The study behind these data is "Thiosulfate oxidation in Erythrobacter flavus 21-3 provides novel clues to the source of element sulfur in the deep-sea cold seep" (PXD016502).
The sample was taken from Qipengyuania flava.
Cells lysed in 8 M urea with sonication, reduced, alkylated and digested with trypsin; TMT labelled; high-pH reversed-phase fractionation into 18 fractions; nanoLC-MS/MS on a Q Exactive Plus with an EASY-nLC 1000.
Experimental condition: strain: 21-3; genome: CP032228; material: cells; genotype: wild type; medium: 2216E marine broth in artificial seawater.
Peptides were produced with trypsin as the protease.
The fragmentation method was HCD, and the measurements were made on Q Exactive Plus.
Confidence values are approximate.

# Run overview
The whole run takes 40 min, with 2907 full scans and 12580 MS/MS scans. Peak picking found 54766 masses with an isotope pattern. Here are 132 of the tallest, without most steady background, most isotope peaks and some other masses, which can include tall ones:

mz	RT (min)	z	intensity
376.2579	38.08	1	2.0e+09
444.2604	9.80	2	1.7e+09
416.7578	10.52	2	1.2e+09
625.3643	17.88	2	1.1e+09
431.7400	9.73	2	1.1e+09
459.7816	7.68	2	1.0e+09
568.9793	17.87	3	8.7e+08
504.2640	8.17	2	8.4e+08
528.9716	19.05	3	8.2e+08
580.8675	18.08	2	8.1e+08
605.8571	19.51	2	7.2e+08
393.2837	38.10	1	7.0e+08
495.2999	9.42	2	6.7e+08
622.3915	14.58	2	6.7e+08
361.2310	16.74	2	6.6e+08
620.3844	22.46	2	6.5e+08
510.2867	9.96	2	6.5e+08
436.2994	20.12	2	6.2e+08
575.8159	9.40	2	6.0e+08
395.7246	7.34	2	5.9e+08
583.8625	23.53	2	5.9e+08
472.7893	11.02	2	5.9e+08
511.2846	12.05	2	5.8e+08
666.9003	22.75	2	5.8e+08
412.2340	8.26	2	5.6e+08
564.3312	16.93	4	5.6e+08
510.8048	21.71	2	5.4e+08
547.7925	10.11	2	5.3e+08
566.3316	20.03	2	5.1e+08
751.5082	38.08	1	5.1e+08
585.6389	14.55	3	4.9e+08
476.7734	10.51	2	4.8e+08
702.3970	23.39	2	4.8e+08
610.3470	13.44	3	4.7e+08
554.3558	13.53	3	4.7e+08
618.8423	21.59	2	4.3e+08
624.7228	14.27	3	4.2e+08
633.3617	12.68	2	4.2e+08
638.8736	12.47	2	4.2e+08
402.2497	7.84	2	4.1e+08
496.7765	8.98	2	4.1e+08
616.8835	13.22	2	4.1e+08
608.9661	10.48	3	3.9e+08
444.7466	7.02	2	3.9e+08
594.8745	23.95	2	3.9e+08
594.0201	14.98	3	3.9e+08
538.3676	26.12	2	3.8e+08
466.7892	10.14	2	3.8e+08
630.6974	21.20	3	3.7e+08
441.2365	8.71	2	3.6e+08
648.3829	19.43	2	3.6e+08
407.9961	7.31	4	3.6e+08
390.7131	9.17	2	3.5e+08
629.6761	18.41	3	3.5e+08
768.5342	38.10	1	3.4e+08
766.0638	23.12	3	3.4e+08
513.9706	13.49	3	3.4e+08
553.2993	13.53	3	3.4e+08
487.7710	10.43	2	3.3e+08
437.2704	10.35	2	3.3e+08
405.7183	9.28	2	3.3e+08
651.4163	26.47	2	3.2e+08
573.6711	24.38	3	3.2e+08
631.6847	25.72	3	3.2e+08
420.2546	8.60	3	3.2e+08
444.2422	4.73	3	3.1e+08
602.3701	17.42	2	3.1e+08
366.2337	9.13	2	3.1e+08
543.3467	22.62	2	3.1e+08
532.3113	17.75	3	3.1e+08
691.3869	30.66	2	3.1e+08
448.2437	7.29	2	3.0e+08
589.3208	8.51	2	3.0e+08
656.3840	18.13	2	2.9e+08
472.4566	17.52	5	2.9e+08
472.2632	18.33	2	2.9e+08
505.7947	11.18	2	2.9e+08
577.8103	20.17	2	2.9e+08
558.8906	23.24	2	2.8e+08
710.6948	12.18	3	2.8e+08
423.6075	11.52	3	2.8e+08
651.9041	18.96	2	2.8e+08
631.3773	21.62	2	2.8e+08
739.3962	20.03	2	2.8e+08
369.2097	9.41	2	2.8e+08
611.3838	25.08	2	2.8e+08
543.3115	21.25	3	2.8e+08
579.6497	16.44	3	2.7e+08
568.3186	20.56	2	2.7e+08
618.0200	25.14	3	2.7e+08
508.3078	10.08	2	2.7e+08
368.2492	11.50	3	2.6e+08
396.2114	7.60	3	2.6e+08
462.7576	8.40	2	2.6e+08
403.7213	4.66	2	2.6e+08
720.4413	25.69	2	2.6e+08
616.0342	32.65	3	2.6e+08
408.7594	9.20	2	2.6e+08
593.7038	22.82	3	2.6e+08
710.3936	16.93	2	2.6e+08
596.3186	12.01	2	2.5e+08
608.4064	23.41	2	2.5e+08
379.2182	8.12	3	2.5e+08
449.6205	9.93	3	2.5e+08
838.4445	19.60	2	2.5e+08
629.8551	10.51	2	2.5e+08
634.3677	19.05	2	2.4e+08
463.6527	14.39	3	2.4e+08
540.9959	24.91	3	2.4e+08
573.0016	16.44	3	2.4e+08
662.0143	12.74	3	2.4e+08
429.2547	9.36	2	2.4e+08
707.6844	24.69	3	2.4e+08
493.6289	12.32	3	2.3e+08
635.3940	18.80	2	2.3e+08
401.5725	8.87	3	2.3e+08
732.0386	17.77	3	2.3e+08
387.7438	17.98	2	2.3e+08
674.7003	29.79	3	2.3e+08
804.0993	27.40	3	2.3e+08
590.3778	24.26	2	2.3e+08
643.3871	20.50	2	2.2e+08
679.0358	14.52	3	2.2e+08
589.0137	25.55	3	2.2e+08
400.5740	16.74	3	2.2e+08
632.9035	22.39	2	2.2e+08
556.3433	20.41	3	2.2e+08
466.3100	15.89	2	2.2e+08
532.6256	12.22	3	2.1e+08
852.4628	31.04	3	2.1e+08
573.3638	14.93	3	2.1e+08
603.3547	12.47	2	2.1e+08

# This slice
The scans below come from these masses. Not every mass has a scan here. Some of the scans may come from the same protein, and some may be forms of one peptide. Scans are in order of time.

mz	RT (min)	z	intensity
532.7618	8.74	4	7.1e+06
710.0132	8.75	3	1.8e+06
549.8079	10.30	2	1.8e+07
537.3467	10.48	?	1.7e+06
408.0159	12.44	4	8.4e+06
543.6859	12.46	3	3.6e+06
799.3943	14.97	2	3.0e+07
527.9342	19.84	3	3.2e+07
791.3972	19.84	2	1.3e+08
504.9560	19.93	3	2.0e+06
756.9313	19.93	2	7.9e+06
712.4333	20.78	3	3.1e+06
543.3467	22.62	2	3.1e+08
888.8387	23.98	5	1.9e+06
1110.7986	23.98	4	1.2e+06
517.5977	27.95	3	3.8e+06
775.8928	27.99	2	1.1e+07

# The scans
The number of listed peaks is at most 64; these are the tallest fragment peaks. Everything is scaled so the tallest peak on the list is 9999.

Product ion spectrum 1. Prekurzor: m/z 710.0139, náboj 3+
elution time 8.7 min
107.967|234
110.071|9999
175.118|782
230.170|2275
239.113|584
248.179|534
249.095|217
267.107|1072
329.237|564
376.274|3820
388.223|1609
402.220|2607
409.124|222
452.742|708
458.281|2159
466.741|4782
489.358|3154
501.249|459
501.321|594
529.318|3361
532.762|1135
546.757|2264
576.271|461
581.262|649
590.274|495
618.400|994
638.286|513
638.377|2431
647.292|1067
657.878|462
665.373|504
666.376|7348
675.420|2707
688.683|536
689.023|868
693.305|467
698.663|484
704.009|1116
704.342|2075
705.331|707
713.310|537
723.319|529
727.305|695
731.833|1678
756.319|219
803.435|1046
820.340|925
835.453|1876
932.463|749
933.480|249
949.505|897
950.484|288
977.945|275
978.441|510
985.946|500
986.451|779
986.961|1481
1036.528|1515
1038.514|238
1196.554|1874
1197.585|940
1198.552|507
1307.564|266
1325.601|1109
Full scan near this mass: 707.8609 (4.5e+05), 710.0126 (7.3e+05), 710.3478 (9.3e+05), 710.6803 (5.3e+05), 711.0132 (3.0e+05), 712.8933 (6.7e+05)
Likeliest peptide: [TMT6plex]-VEAHHEC[Carbamidomethyl]SNC[Carbamidomethyl]GELK[TMT6plex], firm
Annotated peaks:
y1 376.27
y2 489.36
y3 618.40
y4 675.42
y5 835.45
y6 949.51
y7 1036.53
y8 1196.55
y9 1325.60
y10^2+ 731.83
b1 329.24
b2 458.28
b3 529.32
b4 666.38
b5 803.44
b5^2+ 402.22
b6 932.46
b6^2+ 466.74
b7^2+ 546.76
b8^2+ 590.27
b9^2+ 647.29
b10^2+ 727.31
b12^2+ 820.34
y10-NH3^2+ 723.32
b8-H2O^2+ 581.26
b9-H2O^2+ 638.29
a3 501.32
a4 638.38
parent-H2O^3+ 704.01
parent-NH3^3+ 704.34
int HE-CO 239.11
int HE-H2O 249.10
int HE 267.11
imm(H) 110.07
cleaved tag 230.17

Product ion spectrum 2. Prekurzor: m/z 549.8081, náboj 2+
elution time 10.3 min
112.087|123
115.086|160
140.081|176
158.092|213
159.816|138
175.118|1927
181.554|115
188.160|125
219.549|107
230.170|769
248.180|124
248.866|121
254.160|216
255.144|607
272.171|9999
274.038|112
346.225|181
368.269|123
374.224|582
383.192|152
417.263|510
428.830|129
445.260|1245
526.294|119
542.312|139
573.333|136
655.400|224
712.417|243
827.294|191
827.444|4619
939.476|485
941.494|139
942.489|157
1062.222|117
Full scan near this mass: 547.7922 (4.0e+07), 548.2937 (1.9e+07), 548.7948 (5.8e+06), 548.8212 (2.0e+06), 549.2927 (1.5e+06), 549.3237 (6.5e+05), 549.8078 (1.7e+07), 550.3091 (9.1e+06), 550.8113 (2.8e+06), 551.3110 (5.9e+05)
Likeliest peptide: [TMT6plex]-GSAPLGDPR, firm
Annotated peaks:
y1 175.12
y2 272.17
b2 374.22
b3 445.26
b4 542.31
b5 655.40
b6 712.42
b7 827.44
y1-NH3 158.09
y2-H2O 254.16
y2-NH3 255.14
a2 346.23
a3 417.26
int PLGD 383.19
imm(R-NH3) 112.09
cleaved tag 230.17

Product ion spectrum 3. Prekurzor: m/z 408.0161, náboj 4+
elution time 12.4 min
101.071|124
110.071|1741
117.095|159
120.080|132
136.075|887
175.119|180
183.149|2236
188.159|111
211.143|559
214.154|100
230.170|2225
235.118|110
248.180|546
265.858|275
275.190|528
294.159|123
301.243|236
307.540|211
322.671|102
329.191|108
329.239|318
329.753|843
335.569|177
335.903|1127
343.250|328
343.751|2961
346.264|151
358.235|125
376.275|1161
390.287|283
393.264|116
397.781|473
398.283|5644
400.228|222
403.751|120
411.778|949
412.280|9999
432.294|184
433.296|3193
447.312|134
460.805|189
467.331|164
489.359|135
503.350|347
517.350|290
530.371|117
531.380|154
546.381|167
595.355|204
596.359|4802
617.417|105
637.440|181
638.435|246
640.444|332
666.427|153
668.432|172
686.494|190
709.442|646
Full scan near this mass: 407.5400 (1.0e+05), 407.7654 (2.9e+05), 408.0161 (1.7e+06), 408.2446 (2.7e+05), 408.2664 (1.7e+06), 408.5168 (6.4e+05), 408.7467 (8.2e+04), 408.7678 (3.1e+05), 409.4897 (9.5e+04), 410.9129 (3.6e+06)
Likeliest peptide: [TMT6plex]-VK[TMT6plex]HPLYGK[TMT6plex], firm
Annotated peaks:
y1 376.28
y2 433.30
y3 596.36
y4 709.44
y5^2+ 403.75
b1 329.24
b2 686.49
b2^2+ 343.75
b3^2+ 412.28
b3^3+ 275.19
b4^2+ 460.81
b4^3+ 307.54
b5^2+ 517.35
a1 301.24
int PL-CO 183.15
int PL 211.14
int HP 235.12
imm(H) 110.07
imm(Y) 136.08
cleaved tag 230.17

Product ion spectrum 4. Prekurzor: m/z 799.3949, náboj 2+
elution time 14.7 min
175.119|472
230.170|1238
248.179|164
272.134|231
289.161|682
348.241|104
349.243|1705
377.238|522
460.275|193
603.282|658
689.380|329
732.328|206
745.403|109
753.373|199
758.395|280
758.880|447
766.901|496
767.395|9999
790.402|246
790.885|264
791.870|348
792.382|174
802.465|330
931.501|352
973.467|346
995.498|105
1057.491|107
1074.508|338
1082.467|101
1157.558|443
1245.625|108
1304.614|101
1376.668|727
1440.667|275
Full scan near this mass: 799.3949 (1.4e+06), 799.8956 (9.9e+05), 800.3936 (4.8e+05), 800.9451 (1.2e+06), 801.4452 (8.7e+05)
Likeliest peptide: [TMT6plex]-FM[Oxidation]TQIEGQENR, firm
Annotated peaks:
y1 175.12
y2 289.16
y5 603.28
y6 732.33
y8 973.47
y9 1074.51
b1 377.24
b4 753.37
b6 995.50
y2-NH3 272.13
y9-NH3 1057.49
y10-CH4SO 1157.56
b2-CH4SO 460.28
b4-CH4SO 689.38
b5-CH4SO 802.47
b6-CH4SO 931.50
b9-CH4SO 1245.63
a1 349.24
parent-CH4SO^2+ 767.40
parent-NH3^2+ 790.89
cleaved tag 230.17

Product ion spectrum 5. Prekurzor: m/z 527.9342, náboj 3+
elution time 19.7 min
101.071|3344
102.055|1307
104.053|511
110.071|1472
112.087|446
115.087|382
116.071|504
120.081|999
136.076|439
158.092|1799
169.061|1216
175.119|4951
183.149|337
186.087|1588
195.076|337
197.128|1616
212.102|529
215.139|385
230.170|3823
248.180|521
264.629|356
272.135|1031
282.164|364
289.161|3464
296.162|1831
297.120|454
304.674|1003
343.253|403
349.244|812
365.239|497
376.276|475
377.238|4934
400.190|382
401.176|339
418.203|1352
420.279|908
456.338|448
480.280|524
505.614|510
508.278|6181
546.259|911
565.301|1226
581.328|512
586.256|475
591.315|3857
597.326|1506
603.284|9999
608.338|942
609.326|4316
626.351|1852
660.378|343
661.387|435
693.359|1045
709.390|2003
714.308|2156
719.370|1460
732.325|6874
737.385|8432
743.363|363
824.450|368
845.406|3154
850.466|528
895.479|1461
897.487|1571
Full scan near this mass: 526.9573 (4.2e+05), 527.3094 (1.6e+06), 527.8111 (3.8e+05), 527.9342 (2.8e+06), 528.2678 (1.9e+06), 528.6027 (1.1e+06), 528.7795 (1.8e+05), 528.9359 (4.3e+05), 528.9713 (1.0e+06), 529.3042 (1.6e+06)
Compared with scan 4, this peptide measures about 15.99 Da lighter. Shared peaks include that scan's b1, y1, y2, y5 and y6. Shifted by that mass: scan 4's b4 to 737.39.
Likeliest peptide: [TMT6plex]-FMTQIEGQENR, firm
Annotated peaks:
y1 175.12
y2 289.16
y3 418.20
y4 546.26
y5 603.28
y6 732.33
y7 845.41
b1 377.24
b2 508.28
b3 609.33
b4 737.39
b5 850.47
y1-NH3 158.09
y2-NH3 272.14
y3-H2O 400.19
y3-NH3 401.18
y4-H2O^2+ 264.63
y5-NH3 586.26
y6-H2O 714.31
b3-H2O 591.32
b4-H2O 719.37
a1 349.24
a2 480.28
a3 581.33
a4 709.39
int GQ 186.09
imm(Q) 101.07
imm(E) 102.06
imm(M) 104.05
imm(R-NH3) 112.09
imm(F) 120.08
cleaved tag 230.17

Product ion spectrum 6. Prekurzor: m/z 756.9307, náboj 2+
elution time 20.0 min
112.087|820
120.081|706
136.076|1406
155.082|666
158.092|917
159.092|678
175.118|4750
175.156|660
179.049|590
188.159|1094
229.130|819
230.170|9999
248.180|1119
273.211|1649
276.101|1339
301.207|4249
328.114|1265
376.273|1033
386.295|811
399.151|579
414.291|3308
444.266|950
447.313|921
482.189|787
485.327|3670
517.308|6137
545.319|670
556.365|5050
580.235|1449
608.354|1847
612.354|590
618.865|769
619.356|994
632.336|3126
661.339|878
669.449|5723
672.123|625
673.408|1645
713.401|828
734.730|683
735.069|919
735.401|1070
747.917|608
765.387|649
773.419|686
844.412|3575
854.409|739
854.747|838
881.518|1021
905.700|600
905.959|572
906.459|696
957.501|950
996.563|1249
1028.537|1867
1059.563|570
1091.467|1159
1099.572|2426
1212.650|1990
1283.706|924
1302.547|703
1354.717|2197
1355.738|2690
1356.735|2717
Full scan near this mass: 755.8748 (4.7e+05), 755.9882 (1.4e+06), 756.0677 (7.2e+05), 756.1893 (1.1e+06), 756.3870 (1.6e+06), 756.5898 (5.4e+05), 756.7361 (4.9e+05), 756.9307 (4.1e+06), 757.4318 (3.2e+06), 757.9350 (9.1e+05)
Likeliest peptide: [TMT6plex]-ALAALPDDATVAR, firm
Annotated peaks:
y1 175.12
y5 517.31
y6 632.34
y8 844.41
y9 957.50
y10 1028.54
y11 1099.57
y12 1212.65
b1 301.21
b2 414.29
b3 485.33
b4 556.37
b5 669.45
b8 996.56
y1-NH3 158.09
y2-NH3 229.13
a1 273.21
a2 386.30
int PDD 328.11
int PDDA 399.15
imm(R-NH3) 112.09
cleaved tag 230.17

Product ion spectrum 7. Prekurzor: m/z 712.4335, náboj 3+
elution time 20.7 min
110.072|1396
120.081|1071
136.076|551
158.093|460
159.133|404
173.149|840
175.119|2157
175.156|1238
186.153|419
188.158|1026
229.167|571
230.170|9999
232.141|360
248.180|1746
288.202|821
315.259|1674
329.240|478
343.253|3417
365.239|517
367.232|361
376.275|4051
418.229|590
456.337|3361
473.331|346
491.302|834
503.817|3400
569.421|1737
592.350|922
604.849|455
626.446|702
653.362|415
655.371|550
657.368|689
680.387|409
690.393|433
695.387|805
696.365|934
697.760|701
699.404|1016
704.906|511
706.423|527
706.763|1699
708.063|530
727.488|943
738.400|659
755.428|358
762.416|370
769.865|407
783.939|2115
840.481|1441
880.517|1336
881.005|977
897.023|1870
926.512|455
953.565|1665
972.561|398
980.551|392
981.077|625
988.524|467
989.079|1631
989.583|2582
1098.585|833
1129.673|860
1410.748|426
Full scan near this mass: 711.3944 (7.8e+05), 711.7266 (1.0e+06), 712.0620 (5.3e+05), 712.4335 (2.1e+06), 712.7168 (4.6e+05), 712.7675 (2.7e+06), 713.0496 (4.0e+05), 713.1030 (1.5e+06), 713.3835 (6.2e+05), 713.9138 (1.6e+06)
Likeliest peptide: [TMT6plex]-ILIGTVTSD[Carbamidomethyl]K[TMT6plex]TDK[TMT6plex], tentative or [TMT6plex]-ILIGTVTSDK[TMT6plex]TD[Carbamidomethyl]K[TMT6plex], speculative
Annotated peaks, taking the likeliest candidate:
y1 376.28
y2 491.30
y3 592.35
y6^2+ 604.85
y7^2+ 655.37
y8^2+ 704.91
y9^2+ 755.43
y10^2+ 783.94
y11^2+ 840.48
y12^2+ 897.02
b1 343.25
b2 456.34
b3 569.42
b4 626.45
b5 727.49
b12^2+ 880.52
a1 315.26
parent-H2O^3+ 706.42
parent-NH3^3+ 706.76
cleaved tag 230.17

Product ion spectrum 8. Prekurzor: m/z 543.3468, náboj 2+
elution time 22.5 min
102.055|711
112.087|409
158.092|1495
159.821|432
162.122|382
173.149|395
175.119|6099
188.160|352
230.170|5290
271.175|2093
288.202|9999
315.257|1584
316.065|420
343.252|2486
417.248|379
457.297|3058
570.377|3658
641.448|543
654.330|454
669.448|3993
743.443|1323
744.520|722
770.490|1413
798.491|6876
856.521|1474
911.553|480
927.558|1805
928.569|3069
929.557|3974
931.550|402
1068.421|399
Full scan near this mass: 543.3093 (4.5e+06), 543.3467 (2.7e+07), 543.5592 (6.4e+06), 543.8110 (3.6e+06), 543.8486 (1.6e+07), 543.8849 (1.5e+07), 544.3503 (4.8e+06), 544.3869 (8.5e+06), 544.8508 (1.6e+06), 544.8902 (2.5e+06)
Likeliest peptide: [TMT6plex]-LNIVEIR, firm
Annotated peaks:
y1 175.12
y2 288.20
y3 417.25
y6 743.44
b1 343.25
b2 457.30
b3 570.38
b4 669.45
b5 798.49
y1-NH3 158.09
y2-NH3 271.18
a1 315.26
imm(E) 102.06
imm(R-NH3) 112.09
cleaved tag 230.17

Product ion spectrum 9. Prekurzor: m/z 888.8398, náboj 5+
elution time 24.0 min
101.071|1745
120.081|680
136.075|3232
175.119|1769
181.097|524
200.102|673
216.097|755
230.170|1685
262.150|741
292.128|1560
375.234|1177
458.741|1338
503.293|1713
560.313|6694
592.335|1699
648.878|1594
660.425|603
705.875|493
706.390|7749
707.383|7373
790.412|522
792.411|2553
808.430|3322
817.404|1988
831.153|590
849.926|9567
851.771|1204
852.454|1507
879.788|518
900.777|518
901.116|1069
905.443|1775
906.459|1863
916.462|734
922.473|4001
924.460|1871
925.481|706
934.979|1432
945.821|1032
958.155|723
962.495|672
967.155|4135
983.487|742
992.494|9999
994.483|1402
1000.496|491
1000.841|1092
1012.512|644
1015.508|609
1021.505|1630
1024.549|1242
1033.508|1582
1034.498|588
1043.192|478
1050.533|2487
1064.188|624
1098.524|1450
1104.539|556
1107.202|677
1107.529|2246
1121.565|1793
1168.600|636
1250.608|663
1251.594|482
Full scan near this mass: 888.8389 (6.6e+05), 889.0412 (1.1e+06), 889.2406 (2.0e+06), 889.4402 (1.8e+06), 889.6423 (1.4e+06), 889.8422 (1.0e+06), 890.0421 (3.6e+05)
Likeliest peptide: [TMT6plex]-ASATRPEIQLDGDDLGDPDK[TMT6plex]M[Oxidation]AQYQEAQNTFGGALSR, firm
Annotated peaks:
y1 175.12
y2 262.15
y3 375.23
y5 503.29
y6 560.31
y7 707.38
y8 808.43
y9 922.47
y10 1050.53
y11 1121.57
y12 1250.61
b9^2+ 592.34
b10^2+ 648.88
b11^2+ 706.39
b13^2+ 792.41
b14^2+ 849.93
b15^2+ 906.46
b16^2+ 934.98
b17^2+ 992.49
b19^2+ 1098.52
b20^3+ 851.77
b21^3+ 900.78
b22^3+ 924.46
b23^3+ 967.16
b24^3+ 1021.51
b25^3+ 1064.19
b26^3+ 1107.20
y8-H2O 790.41
y9-NH3 905.44
y10-NH3 1033.51
y11-NH3 1104.54
b7-NH3 925.48
b17-H2O^2+ 983.49
int AQ 200.10
int NT 216.10
int QY 292.13
imm(Q) 101.07
imm(F) 120.08
imm(Y) 136.08
cleaved tag 230.17
b21^3+ M+1 901.12
b26^3+ M+1 1107.53

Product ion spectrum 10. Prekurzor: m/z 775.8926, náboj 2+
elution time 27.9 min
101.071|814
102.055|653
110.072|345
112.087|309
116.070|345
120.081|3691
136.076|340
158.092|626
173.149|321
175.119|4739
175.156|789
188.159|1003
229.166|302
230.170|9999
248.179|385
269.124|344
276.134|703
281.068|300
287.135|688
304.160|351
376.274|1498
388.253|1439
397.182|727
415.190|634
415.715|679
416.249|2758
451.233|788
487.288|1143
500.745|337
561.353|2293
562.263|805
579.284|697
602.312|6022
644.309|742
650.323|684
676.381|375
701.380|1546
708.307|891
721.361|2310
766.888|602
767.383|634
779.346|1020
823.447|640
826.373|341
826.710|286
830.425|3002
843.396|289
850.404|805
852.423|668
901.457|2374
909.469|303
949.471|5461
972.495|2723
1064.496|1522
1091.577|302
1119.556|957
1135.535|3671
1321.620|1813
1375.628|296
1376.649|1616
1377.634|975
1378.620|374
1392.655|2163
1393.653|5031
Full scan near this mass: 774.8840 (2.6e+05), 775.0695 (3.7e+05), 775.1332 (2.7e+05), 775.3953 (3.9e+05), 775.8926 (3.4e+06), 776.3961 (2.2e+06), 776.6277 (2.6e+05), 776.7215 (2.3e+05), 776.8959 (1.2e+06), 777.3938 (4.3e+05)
Likeliest peptide: [TMT6plex]-WADVEAAFQER, firm
Annotated peaks:
y1 175.12
y2 304.16
y4 579.28
y5 650.32
y6 721.36
y7 850.40
y8 949.47
y9 1064.50
y10 1135.54
b1 416.25
b2 487.29
b3 602.31
b4 701.38
b5 830.43
b6 901.46
b7 972.50
b8 1119.56
y1-NH3 158.09
y2-NH3 287.14
y3-NH3 415.19
y4-NH3 562.26
a1 388.25
parent-H2O^2+ 766.89
parent-NH3^2+ 767.38
int FQ 276.13
imm(Q) 101.07
imm(E) 102.06
imm(R-NH3) 112.09
imm(F) 120.08
cleaved tag 230.17

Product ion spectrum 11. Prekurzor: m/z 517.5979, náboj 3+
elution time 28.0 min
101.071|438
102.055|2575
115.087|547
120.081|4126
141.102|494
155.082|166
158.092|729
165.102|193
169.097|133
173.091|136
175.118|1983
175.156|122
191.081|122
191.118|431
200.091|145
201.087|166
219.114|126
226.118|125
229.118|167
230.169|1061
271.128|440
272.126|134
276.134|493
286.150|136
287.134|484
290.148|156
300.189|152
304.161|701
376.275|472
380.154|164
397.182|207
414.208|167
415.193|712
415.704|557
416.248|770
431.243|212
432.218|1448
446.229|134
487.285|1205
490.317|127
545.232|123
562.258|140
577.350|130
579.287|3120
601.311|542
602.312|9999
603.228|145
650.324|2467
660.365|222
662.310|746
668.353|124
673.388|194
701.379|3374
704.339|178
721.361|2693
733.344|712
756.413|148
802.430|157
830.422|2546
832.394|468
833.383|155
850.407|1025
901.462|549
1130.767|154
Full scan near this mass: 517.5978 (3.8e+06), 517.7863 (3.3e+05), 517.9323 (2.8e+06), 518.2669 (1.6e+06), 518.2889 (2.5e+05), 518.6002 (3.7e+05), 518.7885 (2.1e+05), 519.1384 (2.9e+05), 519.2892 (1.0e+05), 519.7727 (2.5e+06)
The same neutral mass as scan 10, at another charge and at about the same time. Shared peaks include scan 10's b5, b6, y1, y2, y4, y5, y6 and y7.
Likeliest peptide: [TMT6plex]-WADVEAAFQER, firm
Annotated peaks:
y1 175.12
y2 304.16
y3 432.22
y4 579.29
y4^2+ 290.15
y5 650.32
y6 721.36
y7 850.41
b1 416.25
b2 487.29
b3 602.31
b4 701.38
b5 830.42
b6 901.46
y1-NH3 158.09
y2-H2O 286.15
y2-NH3 287.13
y3-H2O 414.21
y3-NH3 415.19
y4-NH3 562.26
y6-NH3 704.34
y7-H2O 832.39
y7-NH3 833.38
a4 673.39
a5 802.43
int EA-CO 173.09
int AF-CO 191.12
int EA 201.09
int AF 219.11
int VE 229.12
int FQ 276.13
imm(Q) 101.07
imm(E) 102.06
imm(F) 120.08
cleaved tag 230.17

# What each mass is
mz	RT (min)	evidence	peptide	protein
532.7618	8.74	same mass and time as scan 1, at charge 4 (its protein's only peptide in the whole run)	[TMT6plex]-VEAHHEC[Carbamidomethyl]SNC[Carbamidomethyl]GELK[TMT6plex]	rpmF (rests on one peptide)
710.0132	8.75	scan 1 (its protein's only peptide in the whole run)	[TMT6plex]-VEAHHEC[Carbamidomethyl]SNC[Carbamidomethyl]GELK[TMT6plex]	rpmF (rests on one peptide)
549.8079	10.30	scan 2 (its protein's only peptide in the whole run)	[TMT6plex]-GSAPLGDPR	SPOR domain-containing protein (A0A3T1CJ55) (rests on one peptide)
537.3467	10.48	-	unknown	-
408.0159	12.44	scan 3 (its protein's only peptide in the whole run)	[TMT6plex]-VK[TMT6plex]HPLYGK[TMT6plex]	rpsQ (rests on one peptide)
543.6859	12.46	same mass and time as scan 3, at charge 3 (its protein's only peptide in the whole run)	[TMT6plex]-VK[TMT6plex]HPLYGK[TMT6plex]	rpsQ (rests on one peptide)
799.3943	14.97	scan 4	[TMT6plex]-FM[Oxidation]TQIEGQENR	LemA family protein (A0A222EUG1)
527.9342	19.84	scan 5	[TMT6plex]-FMTQIEGQENR	LemA family protein (A0A222EUG1)
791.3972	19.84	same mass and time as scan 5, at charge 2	[TMT6plex]-FMTQIEGQENR	LemA family protein (A0A222EUG1)
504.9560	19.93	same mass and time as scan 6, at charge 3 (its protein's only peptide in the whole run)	[TMT6plex]-ALAALPDDATVAR	Pentapeptide repeat-containing protein (A0A5P6NDA2) (rests on one peptide)
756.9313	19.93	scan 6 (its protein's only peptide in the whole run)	[TMT6plex]-ALAALPDDATVAR	Pentapeptide repeat-containing protein (A0A5P6NDA2) (rests on one peptide)
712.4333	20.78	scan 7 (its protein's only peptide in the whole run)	[TMT6plex]-ILIGTVTSD[Carbamidomethyl]K[TMT6plex]TDK[TMT6plex] (uncertain)	rpsQ, if the peptide is right (rests on one peptide)
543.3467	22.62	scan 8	[TMT6plex]-LNIVEIR	rpsC
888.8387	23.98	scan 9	[TMT6plex]-ASATRPEIQLDGDDLGDPDK[TMT6plex]M[Oxidation]AQYQEAQNTFGGALSR	LemA family protein (A0A222EUG1)
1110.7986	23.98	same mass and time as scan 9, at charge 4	[TMT6plex]-ASATRPEIQLDGDDLGDPDK[TMT6plex]M[Oxidation]AQYQEAQNTFGGALSR	LemA family protein (A0A222EUG1)
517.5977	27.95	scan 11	[TMT6plex]-WADVEAAFQER	LemA family protein (A0A222EUG1)
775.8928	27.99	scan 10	[TMT6plex]-WADVEAAFQER	LemA family protein (A0A222EUG1)

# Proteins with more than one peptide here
- Scans 4, 5, 9, 10 and 11: 3 peptides of LemA family protein (D0Y83_13855, A0A222EUG1, Qipengyuania flava). These scans cover residues 38-48, 78-114 and 134-144 of its 207 residues.